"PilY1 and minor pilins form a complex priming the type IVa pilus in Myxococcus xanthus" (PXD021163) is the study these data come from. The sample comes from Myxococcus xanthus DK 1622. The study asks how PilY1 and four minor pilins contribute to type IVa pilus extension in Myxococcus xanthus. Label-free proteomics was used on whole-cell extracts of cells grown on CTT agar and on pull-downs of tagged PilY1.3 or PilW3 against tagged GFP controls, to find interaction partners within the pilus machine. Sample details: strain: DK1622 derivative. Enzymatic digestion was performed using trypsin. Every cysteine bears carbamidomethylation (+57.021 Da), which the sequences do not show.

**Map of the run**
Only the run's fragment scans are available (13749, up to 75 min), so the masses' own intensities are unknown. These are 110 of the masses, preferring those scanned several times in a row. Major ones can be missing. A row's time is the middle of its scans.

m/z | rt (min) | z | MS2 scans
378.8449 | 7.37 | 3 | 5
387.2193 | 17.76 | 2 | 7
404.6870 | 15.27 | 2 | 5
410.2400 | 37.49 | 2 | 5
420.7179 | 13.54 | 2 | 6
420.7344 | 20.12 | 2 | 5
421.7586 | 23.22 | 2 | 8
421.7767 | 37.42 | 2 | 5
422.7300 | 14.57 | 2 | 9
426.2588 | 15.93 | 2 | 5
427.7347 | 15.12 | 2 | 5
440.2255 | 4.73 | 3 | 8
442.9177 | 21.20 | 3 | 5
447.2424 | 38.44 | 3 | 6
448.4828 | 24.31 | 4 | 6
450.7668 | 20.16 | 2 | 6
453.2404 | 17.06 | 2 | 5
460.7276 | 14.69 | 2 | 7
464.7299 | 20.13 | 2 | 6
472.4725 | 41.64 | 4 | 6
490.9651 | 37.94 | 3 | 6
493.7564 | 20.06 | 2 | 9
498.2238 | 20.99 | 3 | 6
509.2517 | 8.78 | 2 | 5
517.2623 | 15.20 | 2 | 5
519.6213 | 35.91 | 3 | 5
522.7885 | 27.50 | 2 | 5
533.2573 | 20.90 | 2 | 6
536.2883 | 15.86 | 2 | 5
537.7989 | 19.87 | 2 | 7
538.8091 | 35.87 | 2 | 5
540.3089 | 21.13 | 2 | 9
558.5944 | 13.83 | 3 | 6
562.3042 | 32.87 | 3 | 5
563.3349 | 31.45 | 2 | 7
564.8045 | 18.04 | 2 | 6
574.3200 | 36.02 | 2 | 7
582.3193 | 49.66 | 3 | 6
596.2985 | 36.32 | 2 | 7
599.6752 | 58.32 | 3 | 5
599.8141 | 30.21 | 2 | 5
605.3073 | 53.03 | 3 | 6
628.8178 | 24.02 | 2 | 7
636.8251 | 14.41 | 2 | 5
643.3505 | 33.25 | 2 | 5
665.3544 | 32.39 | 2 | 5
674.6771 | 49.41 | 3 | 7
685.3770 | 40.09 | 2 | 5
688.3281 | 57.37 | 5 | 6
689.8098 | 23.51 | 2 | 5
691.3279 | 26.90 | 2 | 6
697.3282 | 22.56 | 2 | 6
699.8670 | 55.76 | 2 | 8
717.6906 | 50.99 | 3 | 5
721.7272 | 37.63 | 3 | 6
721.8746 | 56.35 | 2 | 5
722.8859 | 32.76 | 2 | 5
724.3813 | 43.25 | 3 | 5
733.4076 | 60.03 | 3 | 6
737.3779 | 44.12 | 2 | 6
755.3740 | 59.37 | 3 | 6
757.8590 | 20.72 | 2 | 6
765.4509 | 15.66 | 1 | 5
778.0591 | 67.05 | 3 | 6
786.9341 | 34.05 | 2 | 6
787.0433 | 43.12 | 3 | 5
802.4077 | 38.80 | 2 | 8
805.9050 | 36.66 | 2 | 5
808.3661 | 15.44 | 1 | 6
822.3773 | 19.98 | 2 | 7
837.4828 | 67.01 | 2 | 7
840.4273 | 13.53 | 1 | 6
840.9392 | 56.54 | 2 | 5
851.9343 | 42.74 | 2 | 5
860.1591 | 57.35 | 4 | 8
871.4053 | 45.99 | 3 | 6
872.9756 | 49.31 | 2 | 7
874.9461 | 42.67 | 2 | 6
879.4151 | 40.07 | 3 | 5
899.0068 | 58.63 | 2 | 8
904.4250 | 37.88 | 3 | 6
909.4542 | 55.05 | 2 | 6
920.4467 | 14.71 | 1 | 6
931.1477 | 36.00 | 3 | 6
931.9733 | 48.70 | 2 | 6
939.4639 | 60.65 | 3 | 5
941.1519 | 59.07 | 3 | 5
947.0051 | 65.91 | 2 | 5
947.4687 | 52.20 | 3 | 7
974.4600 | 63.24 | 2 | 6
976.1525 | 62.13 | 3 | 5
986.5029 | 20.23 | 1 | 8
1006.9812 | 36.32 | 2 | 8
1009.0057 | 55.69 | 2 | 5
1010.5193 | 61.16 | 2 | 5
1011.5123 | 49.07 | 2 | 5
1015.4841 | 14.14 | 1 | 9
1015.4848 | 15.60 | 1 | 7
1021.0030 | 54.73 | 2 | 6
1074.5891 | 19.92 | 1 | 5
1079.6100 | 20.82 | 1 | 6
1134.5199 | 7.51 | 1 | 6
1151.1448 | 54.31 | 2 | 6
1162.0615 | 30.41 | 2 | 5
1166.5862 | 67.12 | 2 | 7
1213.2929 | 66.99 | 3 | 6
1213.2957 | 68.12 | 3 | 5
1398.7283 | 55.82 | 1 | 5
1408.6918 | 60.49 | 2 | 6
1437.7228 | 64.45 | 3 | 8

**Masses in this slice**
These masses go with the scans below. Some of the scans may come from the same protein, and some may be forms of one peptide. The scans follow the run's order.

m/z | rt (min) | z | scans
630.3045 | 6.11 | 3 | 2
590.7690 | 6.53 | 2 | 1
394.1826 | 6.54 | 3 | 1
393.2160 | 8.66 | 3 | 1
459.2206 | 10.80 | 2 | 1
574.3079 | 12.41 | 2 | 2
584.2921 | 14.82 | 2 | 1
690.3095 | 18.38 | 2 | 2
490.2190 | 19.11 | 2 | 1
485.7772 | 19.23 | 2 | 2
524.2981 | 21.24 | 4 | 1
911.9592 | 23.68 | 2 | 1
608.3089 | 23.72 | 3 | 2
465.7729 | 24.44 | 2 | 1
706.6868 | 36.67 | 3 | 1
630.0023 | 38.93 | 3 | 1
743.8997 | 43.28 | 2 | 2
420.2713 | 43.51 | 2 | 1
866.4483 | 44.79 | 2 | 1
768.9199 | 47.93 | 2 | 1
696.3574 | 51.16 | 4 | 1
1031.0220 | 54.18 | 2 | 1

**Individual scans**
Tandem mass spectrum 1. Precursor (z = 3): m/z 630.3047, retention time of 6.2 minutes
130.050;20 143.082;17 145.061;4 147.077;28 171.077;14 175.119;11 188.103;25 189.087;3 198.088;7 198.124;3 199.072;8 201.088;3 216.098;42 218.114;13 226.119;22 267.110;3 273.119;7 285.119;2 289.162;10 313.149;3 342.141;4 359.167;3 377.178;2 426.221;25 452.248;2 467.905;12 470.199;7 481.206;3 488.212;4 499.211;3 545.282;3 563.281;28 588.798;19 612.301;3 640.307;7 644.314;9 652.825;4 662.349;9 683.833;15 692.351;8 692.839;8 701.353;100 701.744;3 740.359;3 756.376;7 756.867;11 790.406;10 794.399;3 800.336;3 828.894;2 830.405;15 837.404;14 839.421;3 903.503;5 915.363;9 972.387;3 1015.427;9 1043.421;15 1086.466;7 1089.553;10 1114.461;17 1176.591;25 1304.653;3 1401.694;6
Matched peaks: y1 +R 175.119, y2 +N 289.162, y3 +H 426.221, y4 +H 563.281, y5 +V 662.349, y6 +Q 790.406, y7++ +L 452.248, y9 +GE 1089.553, y9++ 545.282, y10 +S 1176.591, y10++ 588.798, y11 +Q 1304.653, y11++ 652.825, y12 +P 1401.694, y12++ 701.353, y15++ +SGQ 837.404, b2 +NT 216.098, b5 +SGQ 488.212, y11-NH3++ 644.314, y12-H2O++ 692.351, y12-NH3++ 692.839, y13-H2O++ 756.376, y13-NH3++ 756.867, y15-NH3++ 828.894, b2-H2O 198.088, b2-NH3 199.072, b3-H2O 285.119, b4-H2O 342.141, b5-H2O 470.199, a2 188.103, internal-SG 145.061, internal-TS-H2O 171.077, internal-TS 189.087, internal-QP-CO 198.124, internal-QP 226.119, internal-SGQ 273.119, internal-PQS 313.149, internal-PQSGE 499.211, internal-PQSGEL 612.301
Best hit: NTSGQPQSGELQVHHNR
Estimated confidence: secure
Source protein: Membrane protein insertase YidC (yidC, Q1CVG1)

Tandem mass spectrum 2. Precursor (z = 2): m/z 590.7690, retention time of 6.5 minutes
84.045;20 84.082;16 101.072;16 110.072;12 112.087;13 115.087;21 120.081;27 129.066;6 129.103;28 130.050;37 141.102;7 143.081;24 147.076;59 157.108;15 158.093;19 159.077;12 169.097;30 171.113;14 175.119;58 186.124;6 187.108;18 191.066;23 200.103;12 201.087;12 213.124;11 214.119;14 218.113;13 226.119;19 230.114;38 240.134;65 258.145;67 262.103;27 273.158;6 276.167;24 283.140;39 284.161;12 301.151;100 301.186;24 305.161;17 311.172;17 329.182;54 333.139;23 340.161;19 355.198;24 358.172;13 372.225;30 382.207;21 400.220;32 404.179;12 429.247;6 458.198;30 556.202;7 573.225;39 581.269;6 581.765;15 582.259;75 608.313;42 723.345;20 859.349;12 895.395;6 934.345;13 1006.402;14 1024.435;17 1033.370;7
Matched peaks: y1 +R 175.119, y5 608.313, y6 +D 723.345, y8 +GD 895.395, y9 +E 1024.435, b4 458.198, b5 +D 573.225, b8 +QSA 859.349, y1-H2O 157.108, y1-NH3 158.093, y2-NH3 305.161, b5-NH3 556.202, parent-H2O++ 581.765, parent-NH3++ 582.259, immonium E-H2O 84.045, immonium Q 101.072, immonium R-NH3 112.087, immonium F 120.081
Best hit: REGDDQSAFR
Estimated confidence: secure
Source protein: Uncharacterized protein (MXAN_1372, Q1DCJ4)

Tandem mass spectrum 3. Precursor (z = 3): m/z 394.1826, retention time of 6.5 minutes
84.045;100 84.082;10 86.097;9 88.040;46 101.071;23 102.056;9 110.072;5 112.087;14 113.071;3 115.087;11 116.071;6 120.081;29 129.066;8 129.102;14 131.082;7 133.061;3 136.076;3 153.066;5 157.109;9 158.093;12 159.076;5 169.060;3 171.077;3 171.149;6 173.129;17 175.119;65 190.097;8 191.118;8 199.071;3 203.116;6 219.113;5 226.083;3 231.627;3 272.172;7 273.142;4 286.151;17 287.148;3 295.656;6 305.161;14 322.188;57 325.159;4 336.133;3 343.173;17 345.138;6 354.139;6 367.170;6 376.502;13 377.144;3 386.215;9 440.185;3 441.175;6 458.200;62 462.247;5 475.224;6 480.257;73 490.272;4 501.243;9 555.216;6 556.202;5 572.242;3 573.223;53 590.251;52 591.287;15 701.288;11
Same neutral mass as scan 2, in a different charge state and at about the same time. The peaks in common include scan 2's b4, b5 and y1.
Matched peaks: y1 +R 175.119, y2 +F 322.188, y4 +SA 480.257, b2 +RE 286.151, b3 +G 343.173, b4 +D 458.200, b5 +D 573.223, b6 +Q 701.288, y1-H2O 157.109, y1-NH3 158.093, y2-NH3 305.161, y4-H2O 462.247, y4-H2O++ 231.627, y5-NH3 591.287, y5-H2O++ 295.656, b3-H2O 325.159, b4-H2O 440.185, b4-NH3 441.175, b5-H2O 555.216, b5-NH3 556.202, internal-SA-CO 131.082, internal-SA 159.076, internal-AF-CO 191.118, internal-AF 219.113, immonium E-H2O 84.045, immonium D 88.040, immonium Q 101.071, immonium E 102.056, immonium R-NH3 112.087, immonium F 120.081
Best hit: REGDDQSAFR
Estimated confidence: secure
Source protein: Uncharacterized protein (MXAN_1372, Q1DCJ4)

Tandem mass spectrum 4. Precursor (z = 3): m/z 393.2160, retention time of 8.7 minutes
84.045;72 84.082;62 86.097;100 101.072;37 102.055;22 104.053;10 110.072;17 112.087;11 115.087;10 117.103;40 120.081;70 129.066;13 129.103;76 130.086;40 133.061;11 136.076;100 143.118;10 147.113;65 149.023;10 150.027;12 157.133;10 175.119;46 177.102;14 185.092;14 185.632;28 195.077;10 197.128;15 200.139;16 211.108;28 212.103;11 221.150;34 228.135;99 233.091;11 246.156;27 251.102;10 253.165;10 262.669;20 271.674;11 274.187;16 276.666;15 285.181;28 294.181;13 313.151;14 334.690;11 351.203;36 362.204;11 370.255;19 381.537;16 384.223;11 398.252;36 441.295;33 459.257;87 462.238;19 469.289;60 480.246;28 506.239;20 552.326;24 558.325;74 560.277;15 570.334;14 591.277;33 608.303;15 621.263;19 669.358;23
Matched peaks: y1 +K 147.113, y2 +F 294.181, y3 +G 351.203, y4 +E 480.246, y5 +Q 608.303, b4 398.252, b5 +A 469.289, b6 +T 570.334, y1-H2O 129.103, y1-NH3 130.086, y4-H2O 462.238, y5-NH3 591.277, b2-NH3 253.165, b6-H2O 552.326, b6-H2O++ 276.666, a4 370.255, a5 441.295, immonium E-H2O 84.045, immonium K-NH3 84.082, immonium L/I 86.097, immonium Q 101.072, immonium E 102.055, immonium R-NH3 112.087, immonium F 120.081
Best hit: LRGAATQEGFK
Estimated confidence: secure
Source protein: Probable cytosol aminopeptidase (pepA, Q1D2K4)

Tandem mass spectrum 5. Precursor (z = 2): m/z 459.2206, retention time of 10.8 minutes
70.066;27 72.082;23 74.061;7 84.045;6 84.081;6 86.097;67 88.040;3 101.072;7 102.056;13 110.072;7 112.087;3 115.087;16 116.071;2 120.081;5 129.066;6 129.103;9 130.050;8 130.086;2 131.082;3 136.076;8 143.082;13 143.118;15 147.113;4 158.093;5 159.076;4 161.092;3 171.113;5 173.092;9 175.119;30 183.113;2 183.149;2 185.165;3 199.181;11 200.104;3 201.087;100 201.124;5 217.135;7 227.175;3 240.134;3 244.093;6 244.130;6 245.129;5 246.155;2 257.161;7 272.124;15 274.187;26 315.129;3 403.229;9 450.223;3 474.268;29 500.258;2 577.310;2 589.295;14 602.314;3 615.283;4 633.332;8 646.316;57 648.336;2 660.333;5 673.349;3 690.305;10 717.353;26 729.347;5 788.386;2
Matched peaks: y1 +R 175.119, y2 +A 246.155, y6 646.316, y7 +A 717.353, y8 +A 788.386, b2 +EA 201.087, b3 +A 272.124, y1-NH3 158.093, a1 102.056, a2 173.092, a3 244.130, immonium E-H2O 84.045, immonium R-NH3 112.087
Best hit: EAAAAEEAR
Estimated confidence: secure
Source protein: Signal recognition particle receptor FtsY (ftsY, Q1D0F1)

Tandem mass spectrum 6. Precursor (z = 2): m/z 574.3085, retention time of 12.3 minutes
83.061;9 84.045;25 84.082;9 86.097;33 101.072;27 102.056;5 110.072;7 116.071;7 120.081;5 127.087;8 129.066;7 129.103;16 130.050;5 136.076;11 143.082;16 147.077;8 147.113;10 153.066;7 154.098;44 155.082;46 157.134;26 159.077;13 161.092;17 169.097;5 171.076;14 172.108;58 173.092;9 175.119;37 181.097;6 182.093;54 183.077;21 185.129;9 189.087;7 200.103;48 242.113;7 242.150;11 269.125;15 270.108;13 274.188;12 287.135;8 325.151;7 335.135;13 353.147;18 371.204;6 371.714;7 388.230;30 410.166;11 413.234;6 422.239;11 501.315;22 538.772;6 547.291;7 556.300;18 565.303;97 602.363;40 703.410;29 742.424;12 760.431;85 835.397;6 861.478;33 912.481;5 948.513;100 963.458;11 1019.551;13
Matched peaks: y1 +R 175.119, y2 +V 274.188, y3 +N 388.230, y4 +I 501.315, y5 +T 602.363, y6 +T 703.410, y7 +G 760.431, y8 +T 861.478, y9 +S 948.513, y10 +A 1019.551, b2 +QA 200.103, b3 +S 287.135, y3-NH3 371.204, y7-H2O 742.424, y7-H2O++ 371.714, y8-H2O++ 422.239, b2-H2O 182.093, b2-NH3 183.077, b3-H2O 269.125, b3-NH3 270.108, a1 101.072, a2 172.108, parent-H2O++ 565.303, internal-AS 159.077, internal-ST-CO 161.092, internal-ST-H2O 171.076, internal-ST 189.087, immonium Q-NH3 84.045, immonium L/I 86.097
Best hit: QASTGTTINVR
Estimated confidence: secure
Source protein: Uncharacterized protein (MXAN_1372, Q1DCJ4)

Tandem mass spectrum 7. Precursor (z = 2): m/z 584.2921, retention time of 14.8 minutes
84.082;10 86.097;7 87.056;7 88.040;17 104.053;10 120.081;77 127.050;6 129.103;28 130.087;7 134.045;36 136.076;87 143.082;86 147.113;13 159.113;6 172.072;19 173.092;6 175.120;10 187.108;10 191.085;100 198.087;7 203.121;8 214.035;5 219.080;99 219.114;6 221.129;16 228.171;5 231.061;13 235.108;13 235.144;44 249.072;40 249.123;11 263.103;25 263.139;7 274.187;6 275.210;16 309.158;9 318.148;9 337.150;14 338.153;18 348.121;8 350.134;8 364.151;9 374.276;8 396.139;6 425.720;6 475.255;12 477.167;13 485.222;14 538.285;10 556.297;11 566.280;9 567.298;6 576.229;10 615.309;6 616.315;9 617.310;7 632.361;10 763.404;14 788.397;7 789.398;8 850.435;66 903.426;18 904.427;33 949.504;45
Matched peaks: y1 +K 147.113, y2 +K 275.210, y3 +V 374.276, y5 +EE 632.361, y6 +M 763.404, y7 +S 850.435, y7++ 425.720, y8 +V 949.504, y8++ 475.255, b2 +SM 219.080, b3 +V 318.148, y1-H2O 129.103, y1-NH3 130.087, a2 191.085, internal-SME 348.121, internal-SMEE 477.167, immonium K-NH3 84.082, immonium M 104.053
Best hit: SMVSMEEVKK
Estimated confidence: secure
Source protein: Membrane protein insertase YidC (yidC, Q1CVG1)

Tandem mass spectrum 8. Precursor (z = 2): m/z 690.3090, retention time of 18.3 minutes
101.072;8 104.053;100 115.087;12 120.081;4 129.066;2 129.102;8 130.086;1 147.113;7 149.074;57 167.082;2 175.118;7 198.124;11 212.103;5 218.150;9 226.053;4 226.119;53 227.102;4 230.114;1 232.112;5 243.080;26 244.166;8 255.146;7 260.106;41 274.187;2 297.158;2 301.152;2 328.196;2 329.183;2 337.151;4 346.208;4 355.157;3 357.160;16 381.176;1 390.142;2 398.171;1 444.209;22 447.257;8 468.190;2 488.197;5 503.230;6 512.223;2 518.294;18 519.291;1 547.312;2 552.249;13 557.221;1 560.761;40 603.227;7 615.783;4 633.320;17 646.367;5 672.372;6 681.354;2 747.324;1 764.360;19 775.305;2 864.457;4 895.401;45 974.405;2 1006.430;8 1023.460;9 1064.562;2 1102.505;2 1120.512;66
Matched peaks: y1 +K 147.113, y2 +A 218.150, y3 +Q 346.208, y4 +T 447.257, y5 +A 518.294, y6 +D 633.320, y7 +M 764.360, y8 +M 895.401, y9 +Q 1023.460, y10 +P 1120.512, y10++ 560.761, b2 +MQ 260.106, b3 +P 357.160, y1-H2O 129.102, y1-NH3 130.086, y3-H2O 328.196, y3-NH3 329.183, y9-NH3 1006.430, y9-H2O++ 503.230, y10-H2O 1102.505, y10-NH3++ 552.249, y11-H2O++ 615.783, b2-NH3 243.080, b4-NH3 468.190, a2 232.112, internal-QP-CO 198.124, internal-TQ-H2O 212.103, internal-QP 226.119, internal-TQ 230.114, internal-ATQ 301.152, internal-PQMM 488.197, internal-PQMMD 603.227, immonium Q 101.072, immonium M 104.053
Best hit: MQPQMMDATQAK
Estimated confidence: secure
Source protein: Membrane protein insertase YidC (yidC, Q1CVG1)

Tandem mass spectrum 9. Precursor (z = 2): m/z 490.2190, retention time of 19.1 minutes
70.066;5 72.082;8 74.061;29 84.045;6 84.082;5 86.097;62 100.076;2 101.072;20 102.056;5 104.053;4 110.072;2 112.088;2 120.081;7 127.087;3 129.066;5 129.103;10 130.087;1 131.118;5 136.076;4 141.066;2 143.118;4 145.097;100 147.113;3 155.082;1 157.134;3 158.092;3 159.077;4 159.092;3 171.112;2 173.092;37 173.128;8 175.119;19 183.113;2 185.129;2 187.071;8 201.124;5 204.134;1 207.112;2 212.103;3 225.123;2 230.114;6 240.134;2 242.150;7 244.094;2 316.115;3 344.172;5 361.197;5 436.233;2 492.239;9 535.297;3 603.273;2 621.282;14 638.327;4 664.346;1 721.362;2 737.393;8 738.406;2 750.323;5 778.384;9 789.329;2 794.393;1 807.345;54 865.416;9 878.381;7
Matched peaks: y1 +R 175.119, y2 +W 361.197, y3 +M 492.239, y4 +E 621.282, y5 +E 750.323, y6 +G 807.345, y7 +A 878.381, b2 +TA 173.092, b3 +G 230.114, y1-NH3 158.092, y2-NH3 344.172, y4-H2O 603.273, y6-H2O 789.329, b2-H2O 155.082, b3-H2O 212.103, a1 74.061, a2 145.097, internal-AG-CO 101.072, internal-AG 129.066, internal-GE-CO 159.077, internal-GE 187.071, internal-GEE 316.115, immonium E-H2O 84.045, immonium E 102.056, immonium M 104.053, immonium R-NH3 112.088, immonium W 159.092
Best hit: TAGEEMWR
Estimated confidence: secure
Source protein: Probable cytosol aminopeptidase (pepA, Q1D2K4)

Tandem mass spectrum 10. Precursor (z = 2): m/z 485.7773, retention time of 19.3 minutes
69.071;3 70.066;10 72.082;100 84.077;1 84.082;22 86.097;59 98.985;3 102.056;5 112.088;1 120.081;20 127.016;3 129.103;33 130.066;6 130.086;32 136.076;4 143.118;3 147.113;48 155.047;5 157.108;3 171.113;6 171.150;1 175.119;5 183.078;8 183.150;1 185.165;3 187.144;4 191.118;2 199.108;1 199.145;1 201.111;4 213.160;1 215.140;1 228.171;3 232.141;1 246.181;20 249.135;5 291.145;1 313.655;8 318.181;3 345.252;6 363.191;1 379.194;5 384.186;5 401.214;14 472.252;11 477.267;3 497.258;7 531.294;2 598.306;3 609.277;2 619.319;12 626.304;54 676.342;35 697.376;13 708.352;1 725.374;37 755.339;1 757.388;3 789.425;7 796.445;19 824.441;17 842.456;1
Matched peaks: y1 +K 147.113, y2 +V 246.181, y3 +V 345.252, b4 497.258, b4++ 249.135, b5 +E 626.304, b5++ 313.655, b6 +V 725.374, b6++ 363.191, b7 +V 824.441, y1-H2O 129.103, y1-NH3 130.086, y2-H2O 228.171, b5-NH3 609.277, b6-NH3 708.352, a5 598.306, a6 697.376, a7 796.445, parent-NH3++ 477.267, internal-VV-CO 171.150, internal-VV 199.145, immonium P 70.066, immonium V 72.082, immonium K-NH3 84.082, immonium E 102.056, immonium R-NH3 112.088
Best hit: RGPWEVVK
Estimated confidence: probable
Source protein: Membrane protein insertase YidC (yidC, Q1CVG1)

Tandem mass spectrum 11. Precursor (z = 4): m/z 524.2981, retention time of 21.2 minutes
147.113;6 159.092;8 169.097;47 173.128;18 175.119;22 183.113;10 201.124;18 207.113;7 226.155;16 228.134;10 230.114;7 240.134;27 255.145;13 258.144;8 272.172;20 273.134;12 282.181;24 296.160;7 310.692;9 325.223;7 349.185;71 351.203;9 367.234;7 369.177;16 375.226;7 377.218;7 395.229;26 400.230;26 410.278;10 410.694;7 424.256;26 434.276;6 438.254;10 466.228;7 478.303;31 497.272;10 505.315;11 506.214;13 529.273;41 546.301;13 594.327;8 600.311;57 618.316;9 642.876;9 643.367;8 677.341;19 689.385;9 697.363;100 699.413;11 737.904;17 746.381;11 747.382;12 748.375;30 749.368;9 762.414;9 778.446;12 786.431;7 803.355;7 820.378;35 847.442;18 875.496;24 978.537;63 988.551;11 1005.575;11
Matched peaks: y1 +R 175.119, y2 +P 272.172, y3 +Q 400.230, y4 +E 529.273, y5 +A 600.311, y6 +P 697.363, y6++ 349.185, y9 +PAL 978.537, y14++ 737.904, y15++ +P 786.431, b2 +KP 226.155, b4 +PT 424.256, b6++ +VP 310.692, b10 988.551, b14++ 699.413, y2-NH3 255.145, b5-H2O 505.315, internal-PA 169.097, internal-TV-CO 173.128, internal-TV-H2O 183.113, internal-TV 201.124, internal-PAA 240.134, internal-EK 258.144, internal-PAL 282.181, internal-PPT 296.160, internal-PAAE 369.177, internal-PPTV 395.229, internal-KPAL 410.278, internal-PPAAE 466.228, internal-PAAEK 497.272, internal-PPAAEK 594.327
Best hit: KPPTVPPAAEKPALPAEQPR
Estimated confidence: secure
Source protein: Signal recognition particle receptor FtsY (ftsY, Q1D0F1)

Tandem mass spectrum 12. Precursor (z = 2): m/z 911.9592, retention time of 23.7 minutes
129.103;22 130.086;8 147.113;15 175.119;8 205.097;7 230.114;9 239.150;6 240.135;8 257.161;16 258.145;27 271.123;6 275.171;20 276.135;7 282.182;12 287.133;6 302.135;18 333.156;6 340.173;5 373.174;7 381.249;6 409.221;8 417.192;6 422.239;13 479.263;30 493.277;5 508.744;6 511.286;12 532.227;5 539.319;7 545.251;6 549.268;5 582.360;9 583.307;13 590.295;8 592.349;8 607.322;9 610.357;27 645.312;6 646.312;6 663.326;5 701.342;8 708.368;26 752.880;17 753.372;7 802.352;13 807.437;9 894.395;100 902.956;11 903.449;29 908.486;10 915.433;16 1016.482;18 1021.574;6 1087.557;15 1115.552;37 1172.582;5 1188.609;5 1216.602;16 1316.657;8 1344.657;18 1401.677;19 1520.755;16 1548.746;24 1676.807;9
Matched peaks: y1 +K 147.113, y2 +Q 275.171, y3 +F 422.239, y4 +G 479.263, y5 +Q 607.322, y6 +T 708.368, y7 +V 807.437, y8 +T 908.486, y9 +L 1021.574, y9++ 511.286, b3 +MRE 417.192, b4 +Q 545.251, b6 +QE 802.352, b7 +L 915.433, b8 +T 1016.482, b8++ 508.744, b9 +V 1115.552, b10 +T 1216.602, b11 +Q 1344.657, b12 +G 1401.677, b12++ 701.342, b13 +F 1548.746, b14 +Q 1676.807, y1-H2O 129.103, y1-NH3 130.086, y2-H2O 257.161, y2-NH3 258.145, y5-NH3 590.295, b2-NH3 271.123, b9-H2O++ 549.268, a9 1087.557, a10 1188.609, a11 1316.657, a13 1520.755, parent-H2O++ 902.956, parent-NH3++ 903.449, internal-GF 205.097, internal-TQ 230.114, internal-FQ 276.135, internal-TQG 287.133, internal-QGF 333.156
Best hit: MREQQELTVTQGFQK
Estimated confidence: secure
Source protein: Membrane protein insertase YidC (yidC, Q1CVG1)

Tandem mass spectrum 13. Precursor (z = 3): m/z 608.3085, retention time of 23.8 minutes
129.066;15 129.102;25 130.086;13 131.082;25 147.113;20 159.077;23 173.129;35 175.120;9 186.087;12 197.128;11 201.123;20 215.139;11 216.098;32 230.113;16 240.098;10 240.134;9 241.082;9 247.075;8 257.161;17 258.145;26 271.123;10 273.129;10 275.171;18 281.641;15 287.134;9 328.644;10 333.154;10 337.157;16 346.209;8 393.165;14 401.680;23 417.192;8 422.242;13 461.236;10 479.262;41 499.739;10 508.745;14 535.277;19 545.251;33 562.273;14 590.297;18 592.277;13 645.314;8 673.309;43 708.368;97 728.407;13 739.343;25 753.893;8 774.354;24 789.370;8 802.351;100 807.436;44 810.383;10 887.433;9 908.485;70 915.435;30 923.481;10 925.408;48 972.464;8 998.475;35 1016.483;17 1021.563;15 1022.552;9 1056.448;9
Same neutral mass as scan 12, at another charge and at about the same time. Recurring here: that scan's y1, y2, y3, y4, y6, y7, y8 and y9.
Matched peaks: y1 +K 147.113, y2 +Q 275.171, y3 +F 422.242, y4 +G 479.262, y4++ 240.134, y6 +TQ 708.368, y7 +V 807.436, y8 +T 908.485, y9 +L 1021.563, b3 +MRE 417.192, b4 +Q 545.251, b4++ 273.129, b5 +Q 673.309, b5++ 337.157, b6 +E 802.351, b6++ 401.680, b7 +L 915.435, b8 +T 1016.483, b8++ 508.745, y1-H2O 129.102, y1-NH3 130.086, y2-H2O 257.161, y2-NH3 258.145, y5-NH3 590.297, b2-NH3 271.123, b5-NH3++ 328.644, b6-NH3++ 393.165, b8-H2O 998.475, b8-H2O++ 499.739, a5 645.314, a6 774.354, internal-TV-CO 173.129, internal-QG 186.087, internal-LT-H2O 197.128, internal-TV 201.123, internal-LT 215.139, internal-TQ 230.113, internal-TQG 287.134, internal-QGF 333.154
Best hit: MREQQELTVTQGFQK
Estimated confidence: secure
Source protein: Membrane protein insertase YidC (yidC, Q1CVG1)

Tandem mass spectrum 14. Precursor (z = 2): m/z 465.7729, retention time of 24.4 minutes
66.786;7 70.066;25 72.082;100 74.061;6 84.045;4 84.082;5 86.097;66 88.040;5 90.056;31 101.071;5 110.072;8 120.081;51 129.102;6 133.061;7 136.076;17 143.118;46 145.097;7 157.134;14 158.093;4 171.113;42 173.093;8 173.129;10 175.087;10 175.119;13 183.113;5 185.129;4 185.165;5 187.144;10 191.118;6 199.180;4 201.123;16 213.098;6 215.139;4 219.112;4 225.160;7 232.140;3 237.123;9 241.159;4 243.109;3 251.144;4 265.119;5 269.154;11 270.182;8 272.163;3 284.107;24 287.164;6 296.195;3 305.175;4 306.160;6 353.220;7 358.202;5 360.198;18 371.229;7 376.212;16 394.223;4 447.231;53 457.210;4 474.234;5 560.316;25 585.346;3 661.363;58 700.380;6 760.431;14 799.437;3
Matched peaks: y1 +R 175.119, y2 +G 232.140, y4 +GA 360.198, y5 +S 447.231, y6 +L 560.316, y7 +T 661.363, y8 +V 760.431, b2 +GL 171.113, b3 +V 270.182, b4 +T 371.229, y1-NH3 158.093, b4-H2O 353.220, a2 143.118, internal-VT-CO 173.129, internal-VT-H2O 183.113, internal-TL-CO 187.144, internal-VT 201.123, internal-TL 215.139, immonium V 72.082, immonium T 74.061, immonium L/I 86.097
Best hit: GLVTLSGAGR
Estimated confidence: secure
Source protein: Lipoprotein (MXAN_2793, Q1D8L3)

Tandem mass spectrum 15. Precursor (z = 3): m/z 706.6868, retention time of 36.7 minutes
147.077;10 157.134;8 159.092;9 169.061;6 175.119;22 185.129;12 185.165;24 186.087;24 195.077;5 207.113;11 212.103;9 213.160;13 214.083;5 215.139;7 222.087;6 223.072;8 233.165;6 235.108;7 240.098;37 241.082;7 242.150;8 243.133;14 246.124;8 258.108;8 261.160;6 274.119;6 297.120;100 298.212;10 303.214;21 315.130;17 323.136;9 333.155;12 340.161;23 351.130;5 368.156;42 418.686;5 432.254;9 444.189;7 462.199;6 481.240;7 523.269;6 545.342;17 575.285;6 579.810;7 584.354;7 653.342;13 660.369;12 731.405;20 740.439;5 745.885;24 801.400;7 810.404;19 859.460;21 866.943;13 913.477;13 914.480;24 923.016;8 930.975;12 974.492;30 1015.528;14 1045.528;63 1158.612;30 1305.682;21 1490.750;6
Matched peaks: y1 +R 175.119, y2 +K 303.214, y3 +E 432.254, y4 +I 545.342, y5 +D 660.369, y6 +A 731.405, y7 +Q 859.460, y8 +D 974.492, y9 +A 1045.528, y9++ 523.269, y10 +L 1158.612, y10++ 579.810, y11 +F 1305.682, y11++ 653.342, y13 +GQ 1490.750, y13++ 745.885, y14++ +E 810.404, y15++ +L 866.943, y17++ +GA 930.975, b2 +EQ 258.108, b3 +G 315.130, y14-H2O++ 801.400, b2-H2O 240.098, b2-NH3 241.082, b3-H2O 297.120, b4-H2O 368.156, b5-H2O 481.240, internal-AL-CO 157.134, internal-AL 185.129, internal-QG 186.087, internal-LE-CO 215.139, internal-FL-CO 233.165, internal-GAL 242.150, internal-LE 243.133, internal-FL 261.160, internal-GQF 333.155, internal-EGQF 462.199
Best hit: EQGALEGQFLADQADIEKR
Estimated confidence: secure
Source protein: Dipeptidase (MXAN_6589, Q1CY13)

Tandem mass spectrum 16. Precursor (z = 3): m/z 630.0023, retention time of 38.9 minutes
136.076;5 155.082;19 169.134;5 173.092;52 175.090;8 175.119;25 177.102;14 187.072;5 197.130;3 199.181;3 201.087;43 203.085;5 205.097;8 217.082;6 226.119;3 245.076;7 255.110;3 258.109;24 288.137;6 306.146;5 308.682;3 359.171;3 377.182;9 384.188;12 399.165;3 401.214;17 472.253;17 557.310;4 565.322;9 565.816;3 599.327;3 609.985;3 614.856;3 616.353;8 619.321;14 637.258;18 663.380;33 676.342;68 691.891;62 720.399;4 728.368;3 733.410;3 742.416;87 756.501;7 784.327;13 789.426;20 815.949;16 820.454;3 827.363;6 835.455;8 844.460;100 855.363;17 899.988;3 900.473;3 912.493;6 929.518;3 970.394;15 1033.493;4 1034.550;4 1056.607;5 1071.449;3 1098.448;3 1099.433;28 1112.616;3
Matched peaks: y1 +R 175.119, y5 616.353, y5++ 308.682, y8 +ALE 929.518, y10++ +TV 565.322, y11++ +V 614.856, y12++ +P 663.380, y13++ +G 691.891, y14++ +T 742.416, y15++ +F 815.949, y16++ +G 844.460, b2 +AE 201.087, b3 +G 258.109, y5-NH3 599.327, y6-NH3 728.368, y8-NH3 912.493, y10-NH3 1112.616, y14-H2O++ 733.410, y16-H2O++ 835.455, y17-NH3++ 900.473, a2 173.092, internal-GP 155.082, internal-PV-CO 169.134, internal-GF-CO 177.102, internal-EG 187.072, internal-PV 197.130, internal-GF 205.097, internal-ES 217.082, internal-GFT-H2O 288.137, internal-GFT 306.146
Best hit: AEGFTGPVTVALESPTRR
Estimated confidence: secure
Source protein: Uncharacterized protein (MXAN_1372, Q1DCJ4)
Likely co-fragmented peptide: DRYSDFANEIGFAPER [z=3] - y3 401.214, y4 472.253, y5 619.321, b5 637.258, y6 676.342, b6 784.327, y7 789.426, b7 855.363, b9 1098.448

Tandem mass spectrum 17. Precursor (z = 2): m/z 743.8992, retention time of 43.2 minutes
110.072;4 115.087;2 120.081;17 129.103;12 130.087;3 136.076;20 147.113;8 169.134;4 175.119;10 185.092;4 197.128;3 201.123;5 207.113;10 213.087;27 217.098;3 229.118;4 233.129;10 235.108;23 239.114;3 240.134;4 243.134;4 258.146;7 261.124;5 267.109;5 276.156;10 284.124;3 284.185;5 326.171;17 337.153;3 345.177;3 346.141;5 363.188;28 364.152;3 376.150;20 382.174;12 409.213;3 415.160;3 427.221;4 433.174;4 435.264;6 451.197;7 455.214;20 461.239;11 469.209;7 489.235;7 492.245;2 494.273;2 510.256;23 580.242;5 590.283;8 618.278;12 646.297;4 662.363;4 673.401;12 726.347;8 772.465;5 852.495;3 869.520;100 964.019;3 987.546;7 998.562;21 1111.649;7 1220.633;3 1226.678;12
Matched peaks: y1 +R 175.119, y7 673.401, y8 +V 772.465, y9 +P 869.520, y9++ 435.264, y10 +E 998.562, y11 +L 1111.649, y12 +D 1226.678, y13++ +P 662.363, b2 +YP 261.124, b3 +D 376.150, b4 +L 489.235, b5 +E 618.278, y9-NH3 852.495, a2 233.129, a4 461.239, a5 590.283, internal-PV-CO 169.134, internal-PD-CO 185.092, internal-PV 197.128, internal-TV 201.123, internal-PD 213.087, internal-DL 229.118, internal-LE 243.134, internal-PDL 326.171, internal-PDLE 455.214, immonium Y 136.076
Best hit: YPDLEPVGGALTVR
Estimated confidence: secure
Source protein: Iron-sulfur cluster-binding protein, Rieske family (MXAN_7381, Q1CVT5)

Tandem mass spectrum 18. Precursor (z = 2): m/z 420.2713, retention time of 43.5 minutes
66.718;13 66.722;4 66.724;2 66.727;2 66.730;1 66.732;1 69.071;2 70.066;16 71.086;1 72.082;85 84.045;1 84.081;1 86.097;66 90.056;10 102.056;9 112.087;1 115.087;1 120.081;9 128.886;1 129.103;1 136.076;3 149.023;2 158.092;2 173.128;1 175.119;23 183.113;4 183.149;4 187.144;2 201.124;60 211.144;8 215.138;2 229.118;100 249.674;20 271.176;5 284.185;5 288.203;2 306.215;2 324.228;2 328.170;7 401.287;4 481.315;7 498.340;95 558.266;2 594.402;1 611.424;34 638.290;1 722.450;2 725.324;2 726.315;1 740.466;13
Matched peaks: y1 +R 175.119, y2 +L 288.203, y3 +L 401.287, y4 +P 498.340, y4++ 249.674, y5 +L 611.424, y5++ 306.215, y6 +E 740.466, b2 +VE 229.118, y1-NH3 158.092, y2-NH3 271.176, y4-NH3 481.315, y5-NH3 594.402, y6-H2O 722.450, a2 201.124, internal-LP-CO 183.149, internal-LP 211.144, internal-LPL 324.228, immonium P 70.066, immonium V 72.082, immonium E-H2O 84.045, immonium L/I 86.097, immonium E 102.056, immonium R-NH3 112.087
Best hit: VELPLLR
Estimated confidence: favoured
Alternative assignments: VEIPLLR (outside chance)
Mass alone cannot separate the I and L versions.
Source protein: Non-ribosomal peptide synthetase (MXAN_3618, Q1D6B8)

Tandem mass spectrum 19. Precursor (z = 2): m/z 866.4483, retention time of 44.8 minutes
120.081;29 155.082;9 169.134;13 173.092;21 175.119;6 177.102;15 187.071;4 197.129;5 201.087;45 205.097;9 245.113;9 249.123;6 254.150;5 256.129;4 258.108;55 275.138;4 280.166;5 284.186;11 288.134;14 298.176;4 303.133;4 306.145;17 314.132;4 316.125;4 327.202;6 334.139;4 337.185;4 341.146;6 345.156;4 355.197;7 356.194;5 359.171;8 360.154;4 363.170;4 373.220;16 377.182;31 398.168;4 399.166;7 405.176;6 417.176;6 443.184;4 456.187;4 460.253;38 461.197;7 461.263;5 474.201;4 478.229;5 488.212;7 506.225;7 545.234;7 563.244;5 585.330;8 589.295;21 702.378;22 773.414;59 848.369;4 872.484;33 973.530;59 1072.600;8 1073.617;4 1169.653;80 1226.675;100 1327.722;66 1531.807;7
Compared with scan 16, this peptide measures about 156.10 Da lighter. Recurring here: that scan's b2, b3 and y1. Shifted by that mass, divided by the ion's charge: scan 16's y5 to 460.253 (y4 here), y8 to 773.414 (y7 here), y12++ to 585.330 (y11++ here).
Matched peaks: y1 +R 175.119, y3 +PT 373.220, y4 +S 460.253, y5 +E 589.295, y6 +L 702.378, y7 +A 773.414, y8 +V 872.484, y9 +T 973.530, y10 +V 1072.600, y11 +P 1169.653, y11++ 585.330, y12 +G 1226.675, y13 +T 1327.722, y15 +GF 1531.807, b2 +AE 201.087, b3 +G 258.108, b4 +F 405.176, b5 +T 506.225, b6 +G 563.244, y3-NH3 356.194, b5-H2O 488.212, b6-H2O 545.234, a2 173.092, a4 377.182, a5 478.229, internal-GP 155.082, internal-PV-CO 169.134, internal-GF-CO 177.102, internal-EG 187.071, internal-PV 197.129, internal-GF 205.097, internal-FT 249.123, internal-GPV 254.150, internal-TGP 256.129, internal-PVT-H2O 280.166, internal-GFT-H2O 288.134, internal-PVT 298.176, internal-GFT 306.145, internal-ESP 314.132, internal-EGF 334.139, internal-TGPV 355.197, immonium F 120.081
Best hit: AEGFTGPVTVALESPTR
Estimated confidence: secure
Source protein: Uncharacterized protein (MXAN_1372, Q1DCJ4)

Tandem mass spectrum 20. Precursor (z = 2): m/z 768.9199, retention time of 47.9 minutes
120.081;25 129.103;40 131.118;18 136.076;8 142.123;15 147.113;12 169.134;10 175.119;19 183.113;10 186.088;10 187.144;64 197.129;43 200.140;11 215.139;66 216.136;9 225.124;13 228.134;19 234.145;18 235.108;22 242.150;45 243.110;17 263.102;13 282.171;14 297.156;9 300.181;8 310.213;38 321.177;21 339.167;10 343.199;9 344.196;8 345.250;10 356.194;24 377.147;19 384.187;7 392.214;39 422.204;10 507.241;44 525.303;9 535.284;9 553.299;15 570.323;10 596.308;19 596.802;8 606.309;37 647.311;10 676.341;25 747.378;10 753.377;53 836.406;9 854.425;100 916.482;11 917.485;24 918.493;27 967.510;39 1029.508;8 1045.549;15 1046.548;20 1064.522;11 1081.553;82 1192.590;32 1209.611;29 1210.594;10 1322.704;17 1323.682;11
Matched peaks: y1 +K 147.113, y2 +S 234.145, y3 +S 321.177, y4 +A 392.214, y5 +D 507.241, y6 +V 606.309, y7 +F 753.377, y8 +T 854.425, y9 +L 967.510, y10 +N 1081.553, y11 +Q 1209.611, y12 +L 1322.704, b2 +LT 215.139, b5 +LQN 570.323, y1-H2O 129.103, y2-H2O 216.136, y10-NH3 1064.522, y11-NH3 1192.590, y11-H2O++ 596.308, y11-NH3++ 596.802, b2-H2O 197.129, b3-H2O 310.213, b5-NH3 553.299, a2 187.144, internal-NL-CO 200.140, internal-NL 228.134, internal-LQ 242.150, internal-QN 243.110, internal-TLQ 343.199, internal-LQN 356.194, immonium F 120.081
Best hit: LTLQNLTFVDASSK
Estimated confidence: secure
Source protein: Lipoprotein (MXAN_2793, Q1D8L3)

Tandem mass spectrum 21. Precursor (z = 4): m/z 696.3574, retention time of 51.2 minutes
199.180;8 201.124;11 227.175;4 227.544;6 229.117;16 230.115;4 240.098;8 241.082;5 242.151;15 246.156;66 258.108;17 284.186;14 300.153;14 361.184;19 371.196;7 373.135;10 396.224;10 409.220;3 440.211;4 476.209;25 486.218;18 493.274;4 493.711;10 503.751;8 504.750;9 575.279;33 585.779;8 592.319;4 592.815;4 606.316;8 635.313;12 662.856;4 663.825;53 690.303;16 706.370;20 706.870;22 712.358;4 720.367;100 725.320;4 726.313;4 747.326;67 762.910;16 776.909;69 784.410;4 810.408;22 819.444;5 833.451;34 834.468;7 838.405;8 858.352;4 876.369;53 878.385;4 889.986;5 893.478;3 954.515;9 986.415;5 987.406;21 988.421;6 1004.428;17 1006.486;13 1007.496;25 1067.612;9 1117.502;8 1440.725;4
Matched peaks: y2 +AR 246.156, y3 +D 361.184, y4 +D 476.209, y5 +V 575.279, y6 +D 690.303, y7 +G 747.326, y8 +E 876.369, y9 +Q 1004.428, y10 +L 1117.502, b2 +LD 229.117, b3 +A 300.153, b4 +A 371.196, b5 +D 486.218, b11++ 585.779, b12++ +V 635.313, b13++ +G 663.825, b14++ +L 720.367, b15++ +I 776.909, b16++ +L 833.451, b17++ +L 889.986, y8-H2O 858.352, y9-H2O 986.415, y9-NH3 987.406, y9-H2O++ 493.711, a2 201.124, internal-LI-CO 199.180, internal-LI 227.175, internal-QE-CO 230.115, internal-QE-H2O 240.098, internal-LQ 242.151, internal-QE 258.108, internal-DAAD 373.135
Best hit: LDAADPELHHAVGLILLQEGDVDDAR
Estimated confidence: secure
Source protein: Adventurous gliding motility protein AglT (aglT, Q1D2U6)

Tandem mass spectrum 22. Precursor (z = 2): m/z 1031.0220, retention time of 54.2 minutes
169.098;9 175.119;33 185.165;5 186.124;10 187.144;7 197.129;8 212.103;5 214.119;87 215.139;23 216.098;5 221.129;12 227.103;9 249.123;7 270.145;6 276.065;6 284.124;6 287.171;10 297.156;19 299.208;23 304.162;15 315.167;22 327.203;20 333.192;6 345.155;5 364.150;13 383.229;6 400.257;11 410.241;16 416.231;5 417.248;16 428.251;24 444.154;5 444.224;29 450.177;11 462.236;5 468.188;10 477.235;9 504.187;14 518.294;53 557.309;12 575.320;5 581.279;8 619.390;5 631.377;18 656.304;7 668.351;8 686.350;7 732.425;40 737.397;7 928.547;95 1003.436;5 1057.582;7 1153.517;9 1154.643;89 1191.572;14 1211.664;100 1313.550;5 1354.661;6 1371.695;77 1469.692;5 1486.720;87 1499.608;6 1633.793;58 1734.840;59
Matched peaks: y1 +R 175.119, y2 +E 304.162, y3 +L 417.248, y4 +T 518.294, y5 +I 631.377, y6 +T 732.425, y8 +PV 928.547, y9 +E 1057.582, y10 +P 1154.643, y11 +G 1211.664, y12 +C 1371.695, y12++ 686.350, y13 +D 1486.720, y14 +F 1633.793, y15 +T 1734.840, b3 +GGV 214.119, b4 +I 327.203, b5 +T 428.251, b6 +F 575.320, y12-NH3 1354.661, y13-NH3 1469.692, b5-H2O 410.241, b6-H2O 557.309, a3 186.124, a4 299.208, a5 400.257, internal-IT-CO 187.144, internal-PV 197.129, internal-IT 215.139, internal-TF-CO 221.129, internal-PE 227.103, internal-TF 249.123, internal-DC 276.065, internal-GPE 284.124, internal-TFD 364.150, internal-CGPE 444.154, internal-ITFD 477.235
Best hit: GGVITFDCGPEPVTITLER
Estimated confidence: secure
Source protein: Lipoprotein (MXAN_2793, Q1D8L3)

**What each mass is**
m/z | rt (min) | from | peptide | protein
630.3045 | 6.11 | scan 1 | NTSGQPQSGELQVHHNR | yidC
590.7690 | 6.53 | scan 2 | REGDDQSAFR | Uncharacterized protein (Q1DCJ4)
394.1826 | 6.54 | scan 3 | REGDDQSAFR | Uncharacterized protein (Q1DCJ4)
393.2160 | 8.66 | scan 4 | LRGAATQEGFK | pepA
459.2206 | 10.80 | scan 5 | EAAAAEEAR | ftsY
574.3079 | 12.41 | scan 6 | QASTGTTINVR | Uncharacterized protein (Q1DCJ4)
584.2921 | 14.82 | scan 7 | SMVSMEEVKK | yidC
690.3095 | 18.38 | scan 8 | MQPQMMDATQAK | yidC
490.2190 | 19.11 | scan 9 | TAGEEMWR | pepA
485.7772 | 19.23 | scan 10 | RGPWEVVK | yidC
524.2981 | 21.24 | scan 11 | KPPTVPPAAEKPALPAEQPR | ftsY
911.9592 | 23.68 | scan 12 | MREQQELTVTQGFQK | yidC
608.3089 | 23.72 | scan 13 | MREQQELTVTQGFQK | yidC
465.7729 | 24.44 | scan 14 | GLVTLSGAGR | Lipoprotein (Q1D8L3)
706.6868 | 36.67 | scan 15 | EQGALEGQFLADQADIEKR | Dipeptidase (Q1CY13)
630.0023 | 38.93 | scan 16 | AEGFTGPVTVALESPTRR | Uncharacterized protein (Q1DCJ4)
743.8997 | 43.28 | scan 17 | YPDLEPVGGALTVR | Iron-sulfur cluster-binding protein, Rieske family (Q1CVT5)
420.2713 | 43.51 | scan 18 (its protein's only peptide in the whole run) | VELPLLR (I or L uncertain) | Non-ribosomal peptide synthetase (Q1D6B8) (rests on one peptide)
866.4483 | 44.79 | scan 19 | AEGFTGPVTVALESPTR | Uncharacterized protein (Q1DCJ4)
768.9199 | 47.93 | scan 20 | LTLQNLTFVDASSK | Lipoprotein (Q1D8L3)
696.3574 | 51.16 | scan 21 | LDAADPELHHAVGLILLQEGDVDDAR | aglT
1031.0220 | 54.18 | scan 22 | GGVITFDCGPEPVTITLER | Lipoprotein (Q1D8L3)

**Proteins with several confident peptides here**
- Scans 1, 7, 8, 10, 12 and 13: 5 peptides of Membrane protein insertase YidC (yidC, Q1CVG1). These scans cover residues 115-129, 189-196, 215-231, 421-430 and 527-538 of its 603 residues.
- Scans 2, 3, 6, 16 and 19: 4 peptides of Uncharacterized protein (MXAN_1372, Q1DCJ4). These scans cover residues 75-84, 186-203 and 246-256 of its 256 residues.
- Scans 4 and 9: 2 peptides of Probable cytosol aminopeptidase (pepA, Q1D2K4). These scans cover residues 46-56 and 415-422 of its 531 residues.
- Scans 5 and 11: 2 peptides of Signal recognition particle receptor FtsY (ftsY, Q1D0F1). These scans cover residues 18-37 and 139-147 of its 463 residues.
- Scans 14, 20 and 22: 3 peptides of Lipoprotein (MXAN_2793, Q1D8L3). These scans cover residues 100-118, 136-145 and 173-186 of its 379 residues.